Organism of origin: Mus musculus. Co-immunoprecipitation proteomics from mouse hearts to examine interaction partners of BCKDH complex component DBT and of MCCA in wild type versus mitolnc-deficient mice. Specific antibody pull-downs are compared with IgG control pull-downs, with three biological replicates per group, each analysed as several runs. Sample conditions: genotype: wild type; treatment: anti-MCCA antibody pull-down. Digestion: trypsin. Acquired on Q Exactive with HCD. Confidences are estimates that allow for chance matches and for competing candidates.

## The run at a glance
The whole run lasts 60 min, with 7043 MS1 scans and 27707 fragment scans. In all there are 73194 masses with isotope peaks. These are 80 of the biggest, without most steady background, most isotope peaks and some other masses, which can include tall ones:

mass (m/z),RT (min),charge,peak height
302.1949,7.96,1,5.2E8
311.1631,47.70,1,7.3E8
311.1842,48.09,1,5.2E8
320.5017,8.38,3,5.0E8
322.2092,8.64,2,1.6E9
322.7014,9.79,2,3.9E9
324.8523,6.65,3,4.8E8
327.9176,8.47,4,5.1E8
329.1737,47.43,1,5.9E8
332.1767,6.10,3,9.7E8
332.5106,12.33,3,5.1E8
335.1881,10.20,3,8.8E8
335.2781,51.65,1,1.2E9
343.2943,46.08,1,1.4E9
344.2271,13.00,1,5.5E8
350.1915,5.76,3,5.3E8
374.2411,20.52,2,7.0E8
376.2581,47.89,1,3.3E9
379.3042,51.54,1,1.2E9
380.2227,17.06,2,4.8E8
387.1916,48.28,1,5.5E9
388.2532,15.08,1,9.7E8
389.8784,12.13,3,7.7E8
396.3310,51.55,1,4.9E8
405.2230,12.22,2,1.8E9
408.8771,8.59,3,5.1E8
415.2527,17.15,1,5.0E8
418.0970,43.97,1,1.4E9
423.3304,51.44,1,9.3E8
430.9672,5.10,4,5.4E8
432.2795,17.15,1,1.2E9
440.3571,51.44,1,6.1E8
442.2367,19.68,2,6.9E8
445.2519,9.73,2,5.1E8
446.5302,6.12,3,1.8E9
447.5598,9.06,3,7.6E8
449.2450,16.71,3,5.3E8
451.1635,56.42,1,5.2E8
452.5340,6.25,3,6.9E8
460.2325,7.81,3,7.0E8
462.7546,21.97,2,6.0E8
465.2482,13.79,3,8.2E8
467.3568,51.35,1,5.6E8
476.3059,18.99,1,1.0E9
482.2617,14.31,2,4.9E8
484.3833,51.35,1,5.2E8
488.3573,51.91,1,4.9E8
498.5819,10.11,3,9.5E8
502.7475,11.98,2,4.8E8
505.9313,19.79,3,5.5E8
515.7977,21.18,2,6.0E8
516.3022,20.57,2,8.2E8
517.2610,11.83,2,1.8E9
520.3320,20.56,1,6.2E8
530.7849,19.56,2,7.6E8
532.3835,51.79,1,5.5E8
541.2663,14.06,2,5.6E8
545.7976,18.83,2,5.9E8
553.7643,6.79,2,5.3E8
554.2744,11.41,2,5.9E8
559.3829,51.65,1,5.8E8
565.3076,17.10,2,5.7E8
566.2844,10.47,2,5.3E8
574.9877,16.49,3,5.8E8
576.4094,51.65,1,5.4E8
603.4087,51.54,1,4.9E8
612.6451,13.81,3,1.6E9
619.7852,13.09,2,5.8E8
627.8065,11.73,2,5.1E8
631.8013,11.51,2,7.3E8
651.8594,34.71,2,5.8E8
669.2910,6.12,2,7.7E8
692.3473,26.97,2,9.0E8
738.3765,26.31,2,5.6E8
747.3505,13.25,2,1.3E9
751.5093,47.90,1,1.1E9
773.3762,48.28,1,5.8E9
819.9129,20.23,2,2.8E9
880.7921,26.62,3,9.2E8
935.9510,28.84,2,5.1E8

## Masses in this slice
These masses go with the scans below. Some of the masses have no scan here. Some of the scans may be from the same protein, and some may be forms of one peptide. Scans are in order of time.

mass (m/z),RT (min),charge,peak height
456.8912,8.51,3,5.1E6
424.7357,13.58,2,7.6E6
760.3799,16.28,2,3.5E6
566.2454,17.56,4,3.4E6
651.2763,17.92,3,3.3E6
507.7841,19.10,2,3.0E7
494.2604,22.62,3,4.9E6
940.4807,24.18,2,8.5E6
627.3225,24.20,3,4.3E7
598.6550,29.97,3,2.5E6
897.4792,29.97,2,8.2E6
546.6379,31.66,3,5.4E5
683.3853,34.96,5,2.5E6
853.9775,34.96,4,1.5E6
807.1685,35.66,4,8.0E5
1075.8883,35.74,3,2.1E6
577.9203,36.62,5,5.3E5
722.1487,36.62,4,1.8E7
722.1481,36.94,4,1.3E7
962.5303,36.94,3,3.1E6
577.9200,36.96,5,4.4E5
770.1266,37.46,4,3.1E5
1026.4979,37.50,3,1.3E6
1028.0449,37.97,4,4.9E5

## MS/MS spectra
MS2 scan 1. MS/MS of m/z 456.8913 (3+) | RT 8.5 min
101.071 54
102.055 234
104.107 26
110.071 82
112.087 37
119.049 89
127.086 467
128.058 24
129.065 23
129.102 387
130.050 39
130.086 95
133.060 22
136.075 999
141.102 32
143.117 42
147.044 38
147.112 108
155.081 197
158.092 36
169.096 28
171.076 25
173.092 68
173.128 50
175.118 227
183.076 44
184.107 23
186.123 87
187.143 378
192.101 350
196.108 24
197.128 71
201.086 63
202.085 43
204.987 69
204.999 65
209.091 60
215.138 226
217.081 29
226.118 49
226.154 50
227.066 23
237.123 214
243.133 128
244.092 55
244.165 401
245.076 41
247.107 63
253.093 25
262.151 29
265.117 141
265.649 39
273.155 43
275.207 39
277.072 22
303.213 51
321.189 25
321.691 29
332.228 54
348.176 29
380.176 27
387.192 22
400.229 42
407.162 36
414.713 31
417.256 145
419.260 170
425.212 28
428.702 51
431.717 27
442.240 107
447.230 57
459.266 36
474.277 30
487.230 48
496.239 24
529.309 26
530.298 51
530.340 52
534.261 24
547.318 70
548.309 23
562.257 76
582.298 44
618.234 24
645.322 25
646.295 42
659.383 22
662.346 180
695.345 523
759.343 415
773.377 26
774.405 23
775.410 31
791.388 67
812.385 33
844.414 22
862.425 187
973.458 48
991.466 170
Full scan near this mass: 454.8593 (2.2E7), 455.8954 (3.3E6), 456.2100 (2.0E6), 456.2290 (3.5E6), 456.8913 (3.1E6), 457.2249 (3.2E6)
Proposed peptides:
1) YTIEAEN(+0.98)QSGKK - firm
Peak annotations:
Imm-Q 101.071
Imm-E 102.055
y(1)-H2O+ 129.102
y(1)-NH3+ 130.086
Imm-Y 136.075
y(1)+ 147.112
a(2)+ 237.123
b(2)-H2O+ 247.107
b(2)+ 265.117
y(5)-NH3++ 265.649
int(SGK) 273.155
y(2)+ 275.207
y(3)+ 332.228
y(7)-H2O++ 387.192
y(4)+ 419.260
y(8)++ 431.717
y(9)-H2O++ 487.230
y(9)++ 496.239
y(5)-H2O+ 529.309
y(5)+ 547.318
y(6)-NH3+ 645.322
y(6)+ 662.346
y(7)-H2O+ 773.377
y(7)+ 791.388
y(8)-H2O+ 844.414
y(8)+ 862.425
y(9)-H2O+ 973.458
y(9)+ 991.466

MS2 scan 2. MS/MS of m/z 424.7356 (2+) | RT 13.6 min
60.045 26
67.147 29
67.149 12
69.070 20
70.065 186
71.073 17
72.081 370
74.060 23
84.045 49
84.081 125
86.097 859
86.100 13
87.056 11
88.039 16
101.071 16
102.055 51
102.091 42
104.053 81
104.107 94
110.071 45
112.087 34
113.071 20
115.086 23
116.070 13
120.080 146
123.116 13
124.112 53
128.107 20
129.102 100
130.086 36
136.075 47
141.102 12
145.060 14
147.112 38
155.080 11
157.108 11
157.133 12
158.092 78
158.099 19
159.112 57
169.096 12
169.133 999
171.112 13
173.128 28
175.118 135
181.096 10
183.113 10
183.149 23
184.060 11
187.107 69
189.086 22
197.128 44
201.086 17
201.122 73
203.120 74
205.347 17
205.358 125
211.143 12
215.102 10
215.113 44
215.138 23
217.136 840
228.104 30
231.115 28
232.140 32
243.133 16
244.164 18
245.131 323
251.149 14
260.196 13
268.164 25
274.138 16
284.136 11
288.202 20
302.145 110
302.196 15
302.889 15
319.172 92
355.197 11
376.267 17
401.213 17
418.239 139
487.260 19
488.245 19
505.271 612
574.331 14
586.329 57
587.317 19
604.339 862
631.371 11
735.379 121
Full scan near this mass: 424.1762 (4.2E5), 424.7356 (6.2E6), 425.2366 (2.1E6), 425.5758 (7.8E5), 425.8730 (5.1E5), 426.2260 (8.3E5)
Proposed peptides:
1) LMVSVSGR - firm
Peak annotations:
Imm-S 60.045
Imm-V 72.081
Imm-L/I 86.097
Imm-M 104.053
Imm-R-NH3 112.087
int(SG) 145.060
y(1)-H2O+ 157.108
y(1)-NH3+ 158.092
int(VS-CO) 159.112
int(VS-H2O) 169.096
y(1)+ 175.118
int(VS) 187.107
int(MV-CO) 203.120
y(2)-NH3+ 215.113
a(2)+ 217.136
int(MV) 231.115
y(2)+ 232.140
b(2)+ 245.131
int(SVS) 274.138
y(3)-NH3+ 302.145
y(3)+ 319.172
y(4)-NH3+ 401.213
y(4)+ 418.239
y(5)-H2O+ 487.260
y(5)-NH3+ 488.245
y(5)+ 505.271
y(6)-H2O+ 586.329
y(6)-NH3+ 587.317
y(6)+ 604.339
y(7)+ 735.379

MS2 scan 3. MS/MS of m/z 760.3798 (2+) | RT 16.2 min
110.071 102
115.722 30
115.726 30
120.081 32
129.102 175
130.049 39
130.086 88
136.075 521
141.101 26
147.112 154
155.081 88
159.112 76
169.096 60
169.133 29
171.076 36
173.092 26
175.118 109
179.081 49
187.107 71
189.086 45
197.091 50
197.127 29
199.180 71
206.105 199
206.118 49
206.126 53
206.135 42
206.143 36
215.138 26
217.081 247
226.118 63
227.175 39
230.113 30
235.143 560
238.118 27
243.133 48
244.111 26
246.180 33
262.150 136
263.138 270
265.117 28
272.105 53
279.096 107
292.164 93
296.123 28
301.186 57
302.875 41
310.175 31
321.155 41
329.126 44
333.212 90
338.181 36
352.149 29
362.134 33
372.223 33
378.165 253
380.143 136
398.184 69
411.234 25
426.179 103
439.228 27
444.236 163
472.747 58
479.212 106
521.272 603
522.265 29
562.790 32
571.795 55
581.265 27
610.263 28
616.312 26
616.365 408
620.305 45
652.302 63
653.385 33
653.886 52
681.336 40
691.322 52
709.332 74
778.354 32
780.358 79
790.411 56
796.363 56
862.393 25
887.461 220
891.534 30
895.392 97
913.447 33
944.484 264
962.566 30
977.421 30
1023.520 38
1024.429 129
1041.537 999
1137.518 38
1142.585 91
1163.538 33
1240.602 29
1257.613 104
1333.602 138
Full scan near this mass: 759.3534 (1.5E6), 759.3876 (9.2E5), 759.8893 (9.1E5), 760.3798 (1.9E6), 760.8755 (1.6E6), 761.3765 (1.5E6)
Proposed peptides:
1) VYDTPGPC(+71.04)PSVSVK - good
Peak annotations:
y(1)-H2O+ 129.102
y(1)-NH3+ 130.086
Imm-Y 136.075
y(1)+ 147.112
int(PG) 155.081
int(SV-CO) 159.112
int(SV-H2O) 169.096
int(SV) 187.107
int(DT-CO) 189.086
int(DT) 217.081
a(2)+ 235.143
int(PC(+71.04)-CO) 244.111
y(2)+ 246.180
b(2)+ 263.138
int(PC(+71.04)) 272.105
int(YD) 279.096
int(GPC(+71.04)) 329.126
y(3)+ 333.212
int(YDT-H2O) 362.134
b(3)+ 378.165
int(YDT) 380.143
int(PGPC(+71.04)) 426.179
y(8)++ 444.236
y(9)++ 472.747
b(4)+ 479.212
y(10)++ 521.272
y(11)-H2O++ 562.790
y(11)++ 571.795
int(PGPC(+71.04)PS) 610.263
y(6)+ 616.365
y(12)-H2O++ 620.305
y(7)+ 790.411
y(8)+ 887.461
y(9)+ 944.484
y(10)-H2O+ 1023.520
y(10)+ 1041.537
y(11)+ 1142.585
y(12)+ 1257.613

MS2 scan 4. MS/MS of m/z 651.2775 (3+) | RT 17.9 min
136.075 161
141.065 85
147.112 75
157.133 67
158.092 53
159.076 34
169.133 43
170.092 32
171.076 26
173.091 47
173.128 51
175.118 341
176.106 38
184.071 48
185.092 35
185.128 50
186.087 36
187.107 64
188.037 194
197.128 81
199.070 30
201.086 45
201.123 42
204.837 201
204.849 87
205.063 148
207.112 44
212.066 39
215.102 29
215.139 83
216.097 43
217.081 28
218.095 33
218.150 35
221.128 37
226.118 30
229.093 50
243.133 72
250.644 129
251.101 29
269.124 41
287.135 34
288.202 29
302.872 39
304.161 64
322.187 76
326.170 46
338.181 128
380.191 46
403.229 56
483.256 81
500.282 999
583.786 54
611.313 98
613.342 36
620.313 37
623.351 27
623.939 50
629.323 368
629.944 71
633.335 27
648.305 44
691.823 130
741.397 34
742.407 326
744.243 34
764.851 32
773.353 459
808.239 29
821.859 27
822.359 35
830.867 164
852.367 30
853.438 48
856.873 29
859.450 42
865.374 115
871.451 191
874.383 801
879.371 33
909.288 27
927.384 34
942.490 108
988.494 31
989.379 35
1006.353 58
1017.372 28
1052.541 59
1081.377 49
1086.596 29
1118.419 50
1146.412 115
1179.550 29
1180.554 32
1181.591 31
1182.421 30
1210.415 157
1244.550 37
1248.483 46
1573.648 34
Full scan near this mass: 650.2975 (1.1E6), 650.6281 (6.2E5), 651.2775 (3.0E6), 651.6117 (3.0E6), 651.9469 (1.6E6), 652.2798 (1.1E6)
Proposed peptides:
1) GM(+15.99)SDYSETTAEIEPVER with a sodium ion in place of a proton (+21.982 Da) (unlocalised) - good
Peak annotations:
Imm-Y 136.075
b(2)-CH4SO+ 141.065
y(1)-NH3+ 158.092
int(PV-CO) 169.133
int(TA) 173.091
y(1)+ 175.118
int(PV) 197.128
int(AE) 201.086
b(2)+ 205.063
int(EI-CO) 215.139
int(EI) 243.133
y(4)++ 250.644
int(YS) 251.101
y(2)-NH3+ 287.135
y(2)+ 304.161
int(EPV) 326.170
y(3)+ 403.229
y(4)-NH3+ 483.256
y(4)+ 500.282
y(5)-H2O+ 611.313
y(5)+ 629.323
parent-CH4SO+++ 629.944
y(11)++ 648.305
y(12)++ 691.823
y(6)+ 742.407
b(7)-CH4SO+ 744.243
y(13)++ 773.353
b(7)+ 808.239
y(14)-H2O++ 821.859
y(14)-NH3++ 822.359
y(14)++ 830.867
y(7)-H2O+ 853.438
y(15)-H2O++ 865.374
y(7)+ 871.451
y(15)++ 874.383
b(8)+ 909.288
y(8)+ 942.490
b(10)-CH4SO+ 1017.372
b(10)+ 1081.377
b(11)-CH4SO+ 1146.412
a(11)+ 1182.421
b(11)+ 1210.415

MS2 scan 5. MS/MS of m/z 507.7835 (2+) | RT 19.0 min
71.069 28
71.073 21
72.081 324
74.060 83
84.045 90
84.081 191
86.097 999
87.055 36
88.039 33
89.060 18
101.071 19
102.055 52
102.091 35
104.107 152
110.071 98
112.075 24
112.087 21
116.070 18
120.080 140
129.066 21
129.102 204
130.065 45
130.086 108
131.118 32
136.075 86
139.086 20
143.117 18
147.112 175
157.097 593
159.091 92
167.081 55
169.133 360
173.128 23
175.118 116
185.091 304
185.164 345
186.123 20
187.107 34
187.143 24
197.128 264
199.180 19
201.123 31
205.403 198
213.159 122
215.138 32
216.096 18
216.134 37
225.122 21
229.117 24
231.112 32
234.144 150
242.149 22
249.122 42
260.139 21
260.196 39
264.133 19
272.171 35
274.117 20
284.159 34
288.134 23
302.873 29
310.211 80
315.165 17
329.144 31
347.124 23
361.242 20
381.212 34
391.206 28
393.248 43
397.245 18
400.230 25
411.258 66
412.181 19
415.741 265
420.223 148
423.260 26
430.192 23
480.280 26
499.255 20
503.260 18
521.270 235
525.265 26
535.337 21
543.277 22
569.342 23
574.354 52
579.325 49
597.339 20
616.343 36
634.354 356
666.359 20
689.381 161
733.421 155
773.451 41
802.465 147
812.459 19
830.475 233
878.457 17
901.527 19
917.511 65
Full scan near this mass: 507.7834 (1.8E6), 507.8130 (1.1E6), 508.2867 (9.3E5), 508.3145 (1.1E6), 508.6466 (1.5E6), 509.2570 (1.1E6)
Proposed peptides:
1) PSPVITWSK - firm
Peak annotations:
Imm-V 72.081
Imm-T 74.060
Imm-K-NH3 84.081
Imm-L/I 86.097
y(1)-H2O+ 129.102
y(1)-NH3+ 130.086
y(1)+ 147.112
a(2)+ 157.097
Imm-W 159.091
b(2)-H2O+ 167.081
int(PV-CO) 169.133
b(2)+ 185.091
int(VI-CO) 185.164
int(IT-CO) 187.143
int(PV) 197.128
int(VI) 213.159
int(IT) 215.138
y(2)-H2O+ 216.134
y(2)+ 234.144
int(TW-CO) 260.139
b(3)-H2O+ 264.133
int(WS) 274.117
int(SPV) 284.159
int(TW) 288.134
int(PVI) 310.211
b(4)+ 381.212
int(SPVI) 397.245
int(PVIT) 411.258
y(7)++ 415.741
y(3)+ 420.223
y(4)-H2O+ 503.260
y(4)+ 521.270
int(PVITW) 597.339
y(5)-H2O+ 616.343
y(5)+ 634.354
y(6)+ 733.421
y(7)-H2O+ 812.459
y(7)+ 830.475
y(8)+ 917.511

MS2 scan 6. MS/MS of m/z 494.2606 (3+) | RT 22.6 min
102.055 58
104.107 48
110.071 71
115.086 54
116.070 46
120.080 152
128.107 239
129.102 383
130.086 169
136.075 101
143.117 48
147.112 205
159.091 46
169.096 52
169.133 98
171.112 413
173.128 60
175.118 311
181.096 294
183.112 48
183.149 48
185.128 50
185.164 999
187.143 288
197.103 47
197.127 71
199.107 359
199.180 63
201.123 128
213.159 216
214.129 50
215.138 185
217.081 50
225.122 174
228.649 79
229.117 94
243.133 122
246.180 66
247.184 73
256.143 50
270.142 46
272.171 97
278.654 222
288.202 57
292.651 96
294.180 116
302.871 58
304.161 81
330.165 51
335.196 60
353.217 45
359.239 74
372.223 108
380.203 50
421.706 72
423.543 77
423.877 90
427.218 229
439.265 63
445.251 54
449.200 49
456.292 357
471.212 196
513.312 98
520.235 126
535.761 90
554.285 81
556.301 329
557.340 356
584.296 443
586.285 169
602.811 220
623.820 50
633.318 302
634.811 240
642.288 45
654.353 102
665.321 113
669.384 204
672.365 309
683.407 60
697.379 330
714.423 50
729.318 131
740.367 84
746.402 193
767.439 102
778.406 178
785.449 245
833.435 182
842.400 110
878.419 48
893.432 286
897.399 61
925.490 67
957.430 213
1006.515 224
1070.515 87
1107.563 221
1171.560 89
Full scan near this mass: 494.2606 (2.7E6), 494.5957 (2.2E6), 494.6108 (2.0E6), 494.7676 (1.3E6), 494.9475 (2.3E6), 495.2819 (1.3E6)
Proposed peptides: unidentified

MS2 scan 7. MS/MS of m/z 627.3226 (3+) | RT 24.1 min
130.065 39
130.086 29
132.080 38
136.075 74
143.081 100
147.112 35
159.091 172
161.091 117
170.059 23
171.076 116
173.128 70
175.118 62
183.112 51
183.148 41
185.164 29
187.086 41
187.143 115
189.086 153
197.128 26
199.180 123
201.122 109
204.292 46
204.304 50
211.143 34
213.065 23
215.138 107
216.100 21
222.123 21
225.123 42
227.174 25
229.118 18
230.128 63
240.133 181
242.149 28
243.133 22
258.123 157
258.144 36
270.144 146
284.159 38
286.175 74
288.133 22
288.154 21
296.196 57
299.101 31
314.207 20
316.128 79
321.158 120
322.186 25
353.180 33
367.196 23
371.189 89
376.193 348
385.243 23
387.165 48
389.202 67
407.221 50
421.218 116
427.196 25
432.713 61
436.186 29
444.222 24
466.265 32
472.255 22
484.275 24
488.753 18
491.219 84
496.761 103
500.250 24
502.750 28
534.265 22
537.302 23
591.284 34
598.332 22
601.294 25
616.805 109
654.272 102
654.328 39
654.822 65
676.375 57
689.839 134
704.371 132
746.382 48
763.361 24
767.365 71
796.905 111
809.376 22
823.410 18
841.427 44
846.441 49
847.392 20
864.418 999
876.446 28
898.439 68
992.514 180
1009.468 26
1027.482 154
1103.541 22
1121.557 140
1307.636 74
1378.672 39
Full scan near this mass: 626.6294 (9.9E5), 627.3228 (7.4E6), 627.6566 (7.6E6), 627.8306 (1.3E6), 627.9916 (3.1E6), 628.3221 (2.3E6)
Proposed peptides:
1) STVTLAWEKPLYDGGSR - firm
Peak annotations:
Imm-Y 136.075
Imm-W 159.091
a(2)+ 161.091
b(2)-H2O+ 171.076
int(TV-CO) 173.128
y(1)+ 175.118
int(TV-H2O) 183.112
int(PL-CO) 183.148
int(TL-CO) 187.143
b(2)+ 189.086
int(TL-H2O) 197.128
int(TV) 201.122
int(PL) 211.143
int(TL) 215.138
int(AW-CO) 230.128
int(EK-H2O) 240.133
int(AW) 258.123
int(EK) 258.144
b(3)-H2O+ 270.144
int(TLA) 286.175
int(WE-CO) 288.133
b(3)+ 288.154
int(VTL-H2O) 296.196
int(VTL) 314.207
int(WE) 316.128
b(4)-H2O+ 371.189
y(4)+ 376.193
int(VTLA) 385.243
int(AWE) 387.165
b(4)+ 389.202
y(8)++ 432.713
int(WEK) 444.222
int(TLAW) 472.255
b(5)-H2O+ 484.275
y(5)+ 491.219
y(9)++ 496.761
int(LAWE) 500.250
y(12)++ 689.839
y(13)++ 746.382
y(7)+ 767.365
y(14)++ 796.905
y(15)++ 846.441
y(8)-NH3+ 847.392
y(8)+ 864.418
y(9)+ 992.514
y(10)-H2O+ 1103.541
y(10)+ 1121.557
y(11)+ 1307.636
y(12)+ 1378.672

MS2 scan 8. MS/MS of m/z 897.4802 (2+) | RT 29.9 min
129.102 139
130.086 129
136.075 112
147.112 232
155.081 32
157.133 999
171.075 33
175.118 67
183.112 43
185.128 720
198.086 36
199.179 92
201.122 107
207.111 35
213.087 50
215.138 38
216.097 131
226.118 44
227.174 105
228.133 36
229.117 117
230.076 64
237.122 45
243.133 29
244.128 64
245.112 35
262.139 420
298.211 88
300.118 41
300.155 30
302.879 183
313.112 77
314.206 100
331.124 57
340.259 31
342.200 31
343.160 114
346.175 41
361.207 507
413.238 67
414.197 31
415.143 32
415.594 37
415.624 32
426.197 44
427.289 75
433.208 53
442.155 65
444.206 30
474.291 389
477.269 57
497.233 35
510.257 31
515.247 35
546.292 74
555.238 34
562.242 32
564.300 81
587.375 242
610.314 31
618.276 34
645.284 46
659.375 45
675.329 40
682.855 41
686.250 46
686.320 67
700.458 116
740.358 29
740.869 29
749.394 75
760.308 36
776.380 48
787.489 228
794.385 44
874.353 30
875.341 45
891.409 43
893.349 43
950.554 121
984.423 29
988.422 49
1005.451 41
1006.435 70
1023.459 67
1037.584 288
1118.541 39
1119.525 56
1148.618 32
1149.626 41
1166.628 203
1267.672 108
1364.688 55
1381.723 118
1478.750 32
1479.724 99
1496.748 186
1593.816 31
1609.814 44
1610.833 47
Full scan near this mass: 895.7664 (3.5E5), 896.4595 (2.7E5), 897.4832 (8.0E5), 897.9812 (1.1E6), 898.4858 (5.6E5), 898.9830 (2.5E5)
Proposed peptides:
1) AIIDNTESYSLLIVDK - firm
Peak annotations:
y(1)-H2O+ 129.102
y(1)-NH3+ 130.086
Imm-Y 136.075
y(1)+ 147.112
a(2)+ 157.133
int(SL-H2O) 183.112
b(2)+ 185.128
int(NT-H2O) 198.086
int(II-CO) 199.179
int(SL) 201.122
int(NT) 216.097
int(II) 227.174
int(ID) 229.117
int(DN) 230.076
y(2)-H2O+ 244.128
y(2)-NH3+ 245.112
y(2)+ 262.139
b(3)+ 298.211
int(DNT-H2O) 313.112
int(SLL) 314.206
int(DNT) 331.124
int(LLI) 340.259
int(IID) 342.200
int(IDN) 343.160
y(3)+ 361.207
b(4)+ 413.238
int(SLLI) 427.289
int(IDNT) 444.206
y(4)+ 474.291
int(YSLL) 477.269
b(5)-NH3+ 510.257
y(5)+ 587.375
b(6)-H2O+ 610.314
y(12)-NH3++ 682.855
y(6)+ 700.458
y(7)+ 787.489
y(8)+ 950.554
y(9)+ 1037.584
y(10)-H2O+ 1148.618
y(10)-H2O+ isotope 1149.626
y(10)+ 1166.628
y(11)+ 1267.672
y(12)-NH3+ 1364.688
y(12)+ 1381.723
y(13)-NH3+ 1479.724
y(13)+ 1496.748
y(14)+ 1609.814

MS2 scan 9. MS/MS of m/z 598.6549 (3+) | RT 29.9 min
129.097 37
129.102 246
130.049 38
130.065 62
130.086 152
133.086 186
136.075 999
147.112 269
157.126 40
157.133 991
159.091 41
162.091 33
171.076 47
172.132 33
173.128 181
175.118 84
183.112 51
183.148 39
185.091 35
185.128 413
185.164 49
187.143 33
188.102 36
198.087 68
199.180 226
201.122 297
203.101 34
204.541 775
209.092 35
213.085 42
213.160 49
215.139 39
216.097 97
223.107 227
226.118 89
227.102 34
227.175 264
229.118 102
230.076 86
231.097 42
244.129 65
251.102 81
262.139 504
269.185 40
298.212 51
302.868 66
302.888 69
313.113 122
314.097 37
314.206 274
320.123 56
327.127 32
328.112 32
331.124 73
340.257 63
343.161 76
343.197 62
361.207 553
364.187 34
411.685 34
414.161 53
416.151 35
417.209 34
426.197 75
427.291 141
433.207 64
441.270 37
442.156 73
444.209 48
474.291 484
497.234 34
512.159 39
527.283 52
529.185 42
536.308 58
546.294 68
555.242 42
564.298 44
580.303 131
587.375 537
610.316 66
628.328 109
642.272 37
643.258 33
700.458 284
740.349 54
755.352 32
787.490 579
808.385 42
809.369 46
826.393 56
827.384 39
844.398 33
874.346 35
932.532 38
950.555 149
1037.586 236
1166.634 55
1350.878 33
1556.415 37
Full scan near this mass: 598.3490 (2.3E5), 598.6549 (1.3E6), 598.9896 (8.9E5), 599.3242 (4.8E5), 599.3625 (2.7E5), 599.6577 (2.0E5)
The same neutral mass as scan 8, in a different charge state and at about the same time. Recurring here: scan 8's y(3)+, y(4)+, y(5)+, y(6)+, y(7)+, y(8)+, y(9)+ and y(10)+.
Proposed peptides:
1) AIIDNTESYSLLIVDK - firm
Peak annotations:
y(1)-H2O+ 129.102
y(1)-NH3+ 130.086
Imm-Y 136.075
y(1)+ 147.112
a(2)+ 157.133
int(SL-CO) 173.128
int(SL-H2O) 183.112
b(2)+ 185.128
int(IV-CO) 185.164
int(NT-CO) 188.102
int(NT-H2O) 198.087
int(II-CO) 199.180
int(SL) 201.122
int(TE-CO) 203.101
int(TE-H2O) 213.085
int(IV) 213.160
int(NT) 216.097
int(SY-CO) 223.107
int(II) 227.175
int(ID) 229.118
int(DN) 230.076
int(TE) 231.097
y(2)-H2O+ 244.129
int(SY) 251.102
y(2)+ 262.139
b(3)+ 298.212
int(DNT-H2O) 313.113
int(SLL) 314.206
int(DNT) 331.124
int(LLI) 340.257
int(IDN) 343.161
y(3)-H2O+ 343.197
y(3)+ 361.207
int(YSL) 364.187
int(SLLI) 427.291
int(LIVD) 441.270
int(IDNT) 444.209
y(4)+ 474.291
b(5)+ 527.283
y(5)+ 587.375
b(6)-H2O+ 610.316
b(6)+ 628.328
y(6)+ 700.458
b(7)-NH3+ 740.349
y(7)+ 787.490
b(8)-H2O+ 826.393
b(8)-NH3+ 827.384
b(8)+ 844.398
y(8)+ 950.555
y(9)+ 1037.586
y(10)+ 1166.634

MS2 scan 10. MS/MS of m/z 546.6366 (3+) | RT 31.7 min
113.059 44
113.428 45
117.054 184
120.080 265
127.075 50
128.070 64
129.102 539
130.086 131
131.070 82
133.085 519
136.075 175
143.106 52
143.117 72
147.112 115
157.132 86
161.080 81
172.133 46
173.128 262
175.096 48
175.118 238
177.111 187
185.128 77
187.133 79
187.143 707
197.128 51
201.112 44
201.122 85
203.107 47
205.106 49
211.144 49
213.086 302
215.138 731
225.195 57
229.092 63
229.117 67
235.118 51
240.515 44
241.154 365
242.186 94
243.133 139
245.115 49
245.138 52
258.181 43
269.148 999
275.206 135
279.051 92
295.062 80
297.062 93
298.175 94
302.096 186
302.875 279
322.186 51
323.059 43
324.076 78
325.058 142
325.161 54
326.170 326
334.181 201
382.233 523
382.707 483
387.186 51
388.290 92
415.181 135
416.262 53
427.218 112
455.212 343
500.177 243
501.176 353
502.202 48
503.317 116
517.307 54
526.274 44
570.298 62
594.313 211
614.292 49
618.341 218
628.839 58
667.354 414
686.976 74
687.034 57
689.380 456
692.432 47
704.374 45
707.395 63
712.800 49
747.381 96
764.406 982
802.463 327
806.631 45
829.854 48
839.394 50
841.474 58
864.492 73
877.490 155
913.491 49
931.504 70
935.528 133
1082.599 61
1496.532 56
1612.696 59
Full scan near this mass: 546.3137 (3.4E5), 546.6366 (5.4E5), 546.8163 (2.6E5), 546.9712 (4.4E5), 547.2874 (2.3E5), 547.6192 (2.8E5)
Proposed peptides:
1) (+26.02)-LEIPDLELADDLKK - good
Peak annotations:
y(1)-H2O+ 129.102
y(1)-NH3+ 130.086
y(1)+ 147.112
a(2)+ 241.154
y(2)-NH3+ 258.181
b(2)+ 269.148
y(2)+ 275.206
int(ADD) 302.096
int(IPD) 326.170
b(3)+ 382.233
y(3)+ 388.290
int(LADD) 415.181
int(EIPD) 455.212
y(4)+ 503.317
b(5)+ 594.313
y(5)+ 618.341
y(11)++ 628.839
y(6)+ 689.380
b(6)+ 707.395
y(7)+ 802.463
y(8)-H2O+ 913.491
y(8)+ 931.504

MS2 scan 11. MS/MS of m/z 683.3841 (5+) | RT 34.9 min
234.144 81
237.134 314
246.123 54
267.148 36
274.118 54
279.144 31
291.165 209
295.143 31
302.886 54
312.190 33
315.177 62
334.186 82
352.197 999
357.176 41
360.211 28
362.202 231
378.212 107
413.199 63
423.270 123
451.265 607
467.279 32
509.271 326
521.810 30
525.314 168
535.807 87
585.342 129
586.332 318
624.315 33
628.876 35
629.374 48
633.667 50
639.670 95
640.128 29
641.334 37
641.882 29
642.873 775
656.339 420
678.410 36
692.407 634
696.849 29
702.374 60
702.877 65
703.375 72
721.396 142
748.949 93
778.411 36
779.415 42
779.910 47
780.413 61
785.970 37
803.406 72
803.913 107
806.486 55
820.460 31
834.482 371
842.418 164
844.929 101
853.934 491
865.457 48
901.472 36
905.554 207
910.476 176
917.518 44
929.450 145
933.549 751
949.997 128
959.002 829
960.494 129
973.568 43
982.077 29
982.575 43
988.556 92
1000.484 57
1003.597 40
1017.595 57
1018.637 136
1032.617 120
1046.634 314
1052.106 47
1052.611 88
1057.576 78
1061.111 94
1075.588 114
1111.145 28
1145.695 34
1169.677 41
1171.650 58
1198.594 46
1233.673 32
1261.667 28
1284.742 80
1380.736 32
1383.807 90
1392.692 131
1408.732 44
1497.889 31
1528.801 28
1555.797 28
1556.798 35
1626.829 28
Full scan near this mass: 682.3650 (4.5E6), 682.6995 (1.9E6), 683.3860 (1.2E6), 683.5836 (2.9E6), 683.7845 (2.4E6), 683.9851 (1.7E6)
Proposed peptides:
1) TIHVPAGRPIELVIPITGRPPPTASWFFAGSK - firm
Peak annotations:
y(2)+ 234.144
int(HV) 237.134
int(SW-CO) 246.123
int(FF-CO) 267.148
int(SW) 274.118
y(3)+ 291.165
int(FF) 295.143
int(PIT) 312.190
int(TGR) 315.177
b(3)-H2O+ 334.186
b(3)+ 352.197
int(PTAS) 357.176
y(4)+ 362.202
y(7)-NH3++ 413.199
a(4)+ 423.270
b(4)+ 451.265
y(5)+ 509.271
b(10)++ 521.810
int(PITGR) 525.314
b(11)++ 586.332
y(18)+++ 639.670
b(12)++ 642.873
y(6)+ 656.339
b(13)++ 692.407
y(13)++ 696.849
b(14)++ 748.949
y(15)++ 803.406
y(15)++ isotope 803.913
y(7)+ 842.418
y(16)-H2O++ 844.929
y(16)++ 853.934
y(17)-H2O++ 901.472
y(17)++ 910.476
y(8)+ 929.450
y(18)-H2O++ 949.997
y(18)++ 959.002
y(9)+ 1000.484
b(11)+ 1171.650
y(11)+ 1198.594
y(23)-H2O++ 1233.673
b(12)+ 1284.742
b(13)+ 1383.807
y(13)+ 1392.692

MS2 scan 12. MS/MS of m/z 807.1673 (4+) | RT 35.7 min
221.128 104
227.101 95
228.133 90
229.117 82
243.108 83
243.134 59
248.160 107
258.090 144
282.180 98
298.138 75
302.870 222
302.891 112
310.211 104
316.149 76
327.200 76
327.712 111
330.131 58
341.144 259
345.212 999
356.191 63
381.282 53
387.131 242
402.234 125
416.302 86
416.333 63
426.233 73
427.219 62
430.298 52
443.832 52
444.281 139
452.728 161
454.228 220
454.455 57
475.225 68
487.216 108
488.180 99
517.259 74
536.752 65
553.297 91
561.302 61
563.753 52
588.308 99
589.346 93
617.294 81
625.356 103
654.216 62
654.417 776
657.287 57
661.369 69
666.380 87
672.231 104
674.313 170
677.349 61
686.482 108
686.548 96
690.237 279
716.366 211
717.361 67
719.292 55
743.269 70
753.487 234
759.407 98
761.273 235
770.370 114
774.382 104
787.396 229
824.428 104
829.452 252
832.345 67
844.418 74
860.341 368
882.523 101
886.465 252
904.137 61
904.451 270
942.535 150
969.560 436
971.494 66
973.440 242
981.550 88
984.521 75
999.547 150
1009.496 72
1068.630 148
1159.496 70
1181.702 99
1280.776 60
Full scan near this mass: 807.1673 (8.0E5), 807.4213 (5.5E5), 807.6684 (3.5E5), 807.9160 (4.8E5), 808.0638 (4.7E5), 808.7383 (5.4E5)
Proposed peptides:
1) VLPENIYGIGEPC(+57.02)ETSDAVLVSEVPLVPTK - firm
Peak annotations:
int(GIG) 228.133
y(2)+ 248.160
int(VSE-H2O) 298.138
b(3)+ 310.211
int(VSE) 316.149
y(3)-H2O+ 327.200
y(6)++ 327.712
int(PEN) 341.144
y(3)+ 345.212
int(EPC(+57.02)) 387.131
y(4)+ 444.281
int(LPEN) 454.228
int(PC(+57.02)ET) 488.180
b(5)+ 553.297
int(PENIY) 617.294
y(6)+ 654.417
b(6)+ 666.380
int(PENIYG) 674.313
int(PC(+57.02)ETSD) 690.237
y(7)+ 753.487
y(8)+ 882.523
b(8)+ 886.465
y(9)+ 969.560
b(9)+ 999.547
y(10)+ 1068.630
y(11)+ 1181.702
y(12)+ 1280.776

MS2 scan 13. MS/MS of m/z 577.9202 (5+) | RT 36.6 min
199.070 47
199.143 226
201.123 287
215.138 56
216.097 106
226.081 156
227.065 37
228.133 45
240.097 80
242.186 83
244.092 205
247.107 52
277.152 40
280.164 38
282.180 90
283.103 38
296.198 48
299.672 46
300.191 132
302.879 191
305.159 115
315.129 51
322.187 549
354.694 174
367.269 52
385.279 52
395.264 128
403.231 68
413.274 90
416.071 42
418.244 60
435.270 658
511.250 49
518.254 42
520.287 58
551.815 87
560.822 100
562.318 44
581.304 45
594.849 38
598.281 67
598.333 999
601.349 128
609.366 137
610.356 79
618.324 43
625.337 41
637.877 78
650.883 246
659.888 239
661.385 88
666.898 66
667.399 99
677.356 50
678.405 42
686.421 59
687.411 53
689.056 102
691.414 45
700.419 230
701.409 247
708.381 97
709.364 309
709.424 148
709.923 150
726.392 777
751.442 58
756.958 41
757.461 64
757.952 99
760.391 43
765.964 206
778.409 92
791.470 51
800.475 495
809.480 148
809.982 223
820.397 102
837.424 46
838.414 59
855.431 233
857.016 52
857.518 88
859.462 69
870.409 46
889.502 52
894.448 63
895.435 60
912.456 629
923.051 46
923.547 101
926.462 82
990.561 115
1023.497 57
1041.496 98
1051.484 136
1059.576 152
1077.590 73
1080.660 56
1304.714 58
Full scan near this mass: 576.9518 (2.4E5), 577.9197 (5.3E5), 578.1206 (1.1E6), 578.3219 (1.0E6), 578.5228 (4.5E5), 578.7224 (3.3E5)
Proposed peptides:
1) VVTLKPTVLEHTVISLNEGEQYLFR - firm
Peak annotations:
b(2)+ 199.143
int(VT) 201.123
int(TL) 215.138
int(NE-CO) 216.097
int(NE-H2O) 226.081
int(LN) 228.133
int(LK) 242.186
int(NE) 244.092
int(YL) 277.152
b(3)-H2O+ 282.180
y(4)++ 299.672
b(3)+ 300.191
y(2)-NH3+ 305.159
int(GEQ) 315.129
y(2)+ 322.187
a(4)+ 385.279
b(4)-H2O+ 395.264
b(4)+ 413.274
y(3)-NH3+ 418.244
y(3)+ 435.270
y(4)-NH3+ 581.304
y(4)+ 598.333
b(11)++ 609.366
b(12)-H2O++ 650.883
b(12)++ 659.888
int(PTVLEH) 677.356
b(13)-H2O++ 700.419
y(5)-NH3+ 709.364
b(13)++ 709.424
b(13)++ isotope 709.923
y(5)+ 726.392
b(14)-H2O++ 756.958
b(14)-H2O++ isotope 757.461
b(14)++ 765.964
b(15)-H2O++ 800.475
b(15)++ 809.480
b(15)++ isotope 809.982
y(6)-H2O+ 837.424
y(6)-NH3+ 838.414
y(6)+ 855.431
b(16)-H2O++ 857.016
b(16)-H2O++ isotope 857.518
y(7)-H2O+ 894.448
y(7)-NH3+ 895.435
y(7)+ 912.456
b(17)++ 923.051
b(17)++ isotope 923.547
y(8)+ 1041.496
b(10)+ 1080.660

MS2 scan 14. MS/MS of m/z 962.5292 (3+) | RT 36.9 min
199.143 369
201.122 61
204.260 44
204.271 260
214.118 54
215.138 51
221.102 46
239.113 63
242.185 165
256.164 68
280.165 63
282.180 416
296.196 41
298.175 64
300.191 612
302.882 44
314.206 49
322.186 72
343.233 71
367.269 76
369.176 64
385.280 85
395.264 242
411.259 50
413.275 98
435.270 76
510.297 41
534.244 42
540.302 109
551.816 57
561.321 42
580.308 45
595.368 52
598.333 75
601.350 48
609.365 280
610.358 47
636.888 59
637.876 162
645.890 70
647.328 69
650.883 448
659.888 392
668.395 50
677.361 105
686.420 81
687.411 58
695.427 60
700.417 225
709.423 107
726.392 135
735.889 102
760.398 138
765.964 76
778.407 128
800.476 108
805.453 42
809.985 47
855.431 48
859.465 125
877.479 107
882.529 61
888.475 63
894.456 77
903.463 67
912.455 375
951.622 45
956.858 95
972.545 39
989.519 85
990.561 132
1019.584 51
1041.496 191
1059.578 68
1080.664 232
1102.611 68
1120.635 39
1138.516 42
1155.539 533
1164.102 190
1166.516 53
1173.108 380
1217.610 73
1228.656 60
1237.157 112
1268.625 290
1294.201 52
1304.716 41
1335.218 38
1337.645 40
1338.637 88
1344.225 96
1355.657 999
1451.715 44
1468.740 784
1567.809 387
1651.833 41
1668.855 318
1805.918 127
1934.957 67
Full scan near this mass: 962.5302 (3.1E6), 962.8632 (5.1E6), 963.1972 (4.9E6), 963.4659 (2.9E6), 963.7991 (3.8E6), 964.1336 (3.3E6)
The same neutral mass as scan 13, in a different charge state and at about the same time. Recurring here: that scan's b(14)++, y(2)+, y(3)+, y(4)+, y(5)+, y(6)+, y(7)+ and y(8)+.
Proposed peptides:
1) VVTLKPTVLEHTVISLNEGEQYLFR - firm
Peak annotations:
b(2)+ 199.143
int(VT) 201.122
int(TL) 215.138
int(HT-H2O) 221.102
int(HT) 239.113
int(LK) 242.185
int(PTV-H2O) 280.165
b(3)-H2O+ 282.180
int(VTL-H2O) 296.196
int(PTV) 298.175
b(3)+ 300.191
int(VTL) 314.206
y(2)+ 322.186
int(TLK) 343.233
a(4)+ 385.280
b(4)-H2O+ 395.264
b(8)-NH3++ 411.259
b(4)+ 413.275
y(3)+ 435.270
int(PTVLE) 540.302
y(4)+ 598.333
b(11)++ 609.365
b(12)-H2O++ 650.883
b(12)++ 659.888
int(PTVLEH) 677.361
b(13)-H2O++ 700.417
b(13)++ 709.423
y(5)+ 726.392
b(14)++ 765.964
b(15)-H2O++ 800.476
y(6)+ 855.431
y(15)++ 903.463
y(7)+ 912.455
b(9)+ 951.622
parent-NH3+++ 956.858
y(8)+ 1041.496
b(10)+ 1080.664
y(9)-NH3+ 1138.516
y(9)+ 1155.539
y(20)-H2O++ 1164.102
y(20)++ 1173.108
y(21)++ 1237.157
y(10)+ 1268.625
y(23)-H2O++ 1335.218
y(11)-H2O+ 1337.645
y(11)-NH3+ 1338.637
y(23)++ 1344.225
y(11)+ 1355.657
y(12)-NH3+ 1451.715
y(12)+ 1468.740
y(13)+ 1567.809
y(14)-NH3+ 1651.833
y(14)+ 1668.855
y(15)+ 1805.918
y(16)+ 1934.957

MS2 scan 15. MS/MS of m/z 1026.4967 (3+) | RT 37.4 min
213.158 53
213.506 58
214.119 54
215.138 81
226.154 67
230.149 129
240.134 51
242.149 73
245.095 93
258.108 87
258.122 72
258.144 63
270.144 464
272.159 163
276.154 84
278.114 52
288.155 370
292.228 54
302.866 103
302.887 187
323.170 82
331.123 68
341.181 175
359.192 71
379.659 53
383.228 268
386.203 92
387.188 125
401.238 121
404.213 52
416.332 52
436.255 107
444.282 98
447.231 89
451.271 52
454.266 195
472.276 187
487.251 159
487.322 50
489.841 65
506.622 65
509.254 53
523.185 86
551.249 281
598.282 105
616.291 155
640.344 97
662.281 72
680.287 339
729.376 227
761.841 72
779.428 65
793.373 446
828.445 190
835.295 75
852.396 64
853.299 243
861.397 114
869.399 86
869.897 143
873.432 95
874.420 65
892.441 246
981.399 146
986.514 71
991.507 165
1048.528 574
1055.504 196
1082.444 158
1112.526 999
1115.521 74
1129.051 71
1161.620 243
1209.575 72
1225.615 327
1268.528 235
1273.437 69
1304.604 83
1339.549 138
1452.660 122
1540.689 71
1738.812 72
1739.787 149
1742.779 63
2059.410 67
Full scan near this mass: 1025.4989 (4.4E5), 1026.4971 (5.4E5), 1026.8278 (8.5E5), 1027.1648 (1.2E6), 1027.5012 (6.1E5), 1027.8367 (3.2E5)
Proposed peptides:
1) SISLAWTKPM(+15.99)YDGGTDIIGYVLEM(+15.99)QEK - firm
Peak annotations:
int(VL) 213.158
int(KP) 226.154
int(TK) 230.149
int(PM(+15.99)) 245.095
int(QE) 258.108
int(AW) 258.122
y(2)-H2O+ 258.144
b(3)-H2O+ 270.144
int(SLA) 272.159
y(2)+ 276.154
b(3)+ 288.155
int(DGGT) 331.123
b(4)-H2O+ 383.228
y(3)-H2O+ 386.203
y(3)-NH3+ 387.188
b(4)+ 401.238
y(3)+ 404.213
a(5)+ 444.282
b(5)-H2O+ 454.266
b(5)+ 472.276
y(4)-CH4SO+ 487.251
int(PM(+15.99)YD) 523.185
y(4)+ 551.249
y(5)-CH4SO+ 616.291
b(6)-H2O+ 640.344
y(5)-H2O+ 662.281
y(5)+ 680.287
y(6)-CH4SO+ 729.376
y(6)+ 793.373
y(7)-CH4SO+ 828.445
b(16)-H2O++ 861.397
y(7)+ 892.441
y(8)-CH4SO+ 991.507
y(9)-CH4SO+ 1048.528
y(8)+ 1055.504
y(9)+ 1112.526
y(10)+ 1225.615
b(16)+ 1739.787

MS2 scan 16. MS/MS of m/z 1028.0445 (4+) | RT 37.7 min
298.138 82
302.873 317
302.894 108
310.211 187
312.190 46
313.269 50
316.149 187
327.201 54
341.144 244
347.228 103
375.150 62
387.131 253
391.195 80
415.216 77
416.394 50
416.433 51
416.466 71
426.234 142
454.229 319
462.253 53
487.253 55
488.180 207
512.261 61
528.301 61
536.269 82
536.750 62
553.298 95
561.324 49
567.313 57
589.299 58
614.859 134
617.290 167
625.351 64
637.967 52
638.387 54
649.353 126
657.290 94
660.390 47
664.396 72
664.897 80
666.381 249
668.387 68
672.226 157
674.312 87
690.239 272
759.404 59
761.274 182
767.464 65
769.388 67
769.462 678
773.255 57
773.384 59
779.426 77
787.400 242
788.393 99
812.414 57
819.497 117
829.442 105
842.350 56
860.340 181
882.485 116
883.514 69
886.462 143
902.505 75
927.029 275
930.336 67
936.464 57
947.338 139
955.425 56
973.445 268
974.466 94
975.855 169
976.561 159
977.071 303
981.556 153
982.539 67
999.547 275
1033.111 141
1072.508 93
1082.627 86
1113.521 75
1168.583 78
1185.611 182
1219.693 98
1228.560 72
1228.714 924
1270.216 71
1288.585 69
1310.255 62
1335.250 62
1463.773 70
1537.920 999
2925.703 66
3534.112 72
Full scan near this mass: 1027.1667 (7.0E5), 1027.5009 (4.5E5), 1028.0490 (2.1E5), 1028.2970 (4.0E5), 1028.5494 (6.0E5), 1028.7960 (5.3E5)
Compared with scan 12, this peptide measures about 883.51 Da heavier. Recurring here: that scan's b(3)+, b(5)+, b(6)+, b(8)+ and b(9)+. Moved by the same mass, divided by the ion's charge: scan 12's y(3)+ to 1228.714 (y(11)+ here), y(6)+ to 1537.920 (y(14)+ here), y(6)++ to 769.462 (y(14)++ here).
Proposed peptides:
1) VLPENIYGIGEPC(+57.02)ETSDAVLVSEVPLVPTKLEVVDVTK - firm
Peak annotations:
int(VSE-H2O) 298.138
b(3)+ 310.211
int(VSE) 316.149
int(PTK) 327.201
int(PEN) 341.144
y(3)+ 347.228
int(TSDA) 375.150
int(EPC(+57.02)) 387.131
int(NIY) 391.195
int(VSEV) 415.216
int(LPEN) 454.229
y(4)+ 462.253
int(PC(+57.02)ET) 488.180
b(5)-NH3+ 536.269
b(5)+ 553.298
y(5)+ 561.324
y(11)++ 614.859
int(PENIY) 617.290
a(6)+ 638.387
b(6)-NH3+ 649.353
y(6)+ 660.390
y(12)++ 664.396
y(12)++ isotope 664.897
b(6)+ 666.381
int(PENIYG) 674.312
int(PC(+57.02)ETSD) 690.239
y(14)++ 769.462
b(7)-NH3+ 812.414
b(7)+ 829.442
y(16)++ 883.514
b(8)+ 886.462
y(8)+ 902.505
y(17)++ 927.029
y(18)++ 976.561
b(9)+ 999.547
y(19)++ 1033.111
y(20)++ 1082.627
b(11)-NH3+ 1168.583
b(11)+ 1185.611
y(11)+ 1228.714
y(14)+ 1537.920

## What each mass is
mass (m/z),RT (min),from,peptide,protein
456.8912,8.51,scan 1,YTIEAEN(+0.98)QSGKK,Ttn
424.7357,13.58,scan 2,LMVSVSGR,Ttn
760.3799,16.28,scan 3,VYDTPGPC(+71.04)PSVSVK,Ttn
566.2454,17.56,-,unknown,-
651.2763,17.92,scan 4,GM(+15.99)SDYSETTAEIEPVER with a sodium ion in place of a proton (+21.982 Da); the site is not settled,Ttn
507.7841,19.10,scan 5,PSPVITWSK,Ttn
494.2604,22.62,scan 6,unknown,-
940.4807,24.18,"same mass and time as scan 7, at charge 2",STVTLAWEKPLYDGGSR,Ttn
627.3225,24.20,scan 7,STVTLAWEKPLYDGGSR,Ttn
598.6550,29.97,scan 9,AIIDNTESYSLLIVDK,Ttn
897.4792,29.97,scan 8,AIIDNTESYSLLIVDK,Ttn
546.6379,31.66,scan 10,(+26.02)-LEIPDLELADDLKK,Ttn
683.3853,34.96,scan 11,TIHVPAGRPIELVIPITGRPPPTASWFFAGSK,Ttn
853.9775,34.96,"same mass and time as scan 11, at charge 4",TIHVPAGRPIELVIPITGRPPPTASWFFAGSK,Ttn
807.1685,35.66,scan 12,VLPENIYGIGEPC(+57.02)ETSDAVLVSEVPLVPTK,Ttn
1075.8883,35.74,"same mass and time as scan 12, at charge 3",VLPENIYGIGEPC(+57.02)ETSDAVLVSEVPLVPTK,Ttn
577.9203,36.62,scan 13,VVTLKPTVLEHTVISLNEGEQYLFR,Ttn
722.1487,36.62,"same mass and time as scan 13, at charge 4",VVTLKPTVLEHTVISLNEGEQYLFR,Ttn
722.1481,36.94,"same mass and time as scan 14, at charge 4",VVTLKPTVLEHTVISLNEGEQYLFR,Ttn
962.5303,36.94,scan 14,VVTLKPTVLEHTVISLNEGEQYLFR,Ttn
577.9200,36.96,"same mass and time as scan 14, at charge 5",VVTLKPTVLEHTVISLNEGEQYLFR,Ttn
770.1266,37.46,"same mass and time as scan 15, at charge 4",SISLAWTKPM(+15.99)YDGGTDIIGYVLEM(+15.99)QEK,Ttn
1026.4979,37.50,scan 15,SISLAWTKPM(+15.99)YDGGTDIIGYVLEM(+15.99)QEK,Ttn
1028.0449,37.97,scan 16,VLPENIYGIGEPC(+57.02)ETSDAVLVSEVPLVPTKLEVVDVTK,Ttn

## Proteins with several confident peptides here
- Scans 1, 2, 3, 4, 5, 7, 8, 9, 10, 11, 12, 13, 14, 15 and 16: 13 peptides of Titin (Ttn, A2ASS6). These scans cover residues 31146-31172, 31213-31243, 31255-31271, 31280-31295, 31304-31315, 31323-31336, 31400-31454, 31473-31497 and 31536-31567 of its 35213 residues.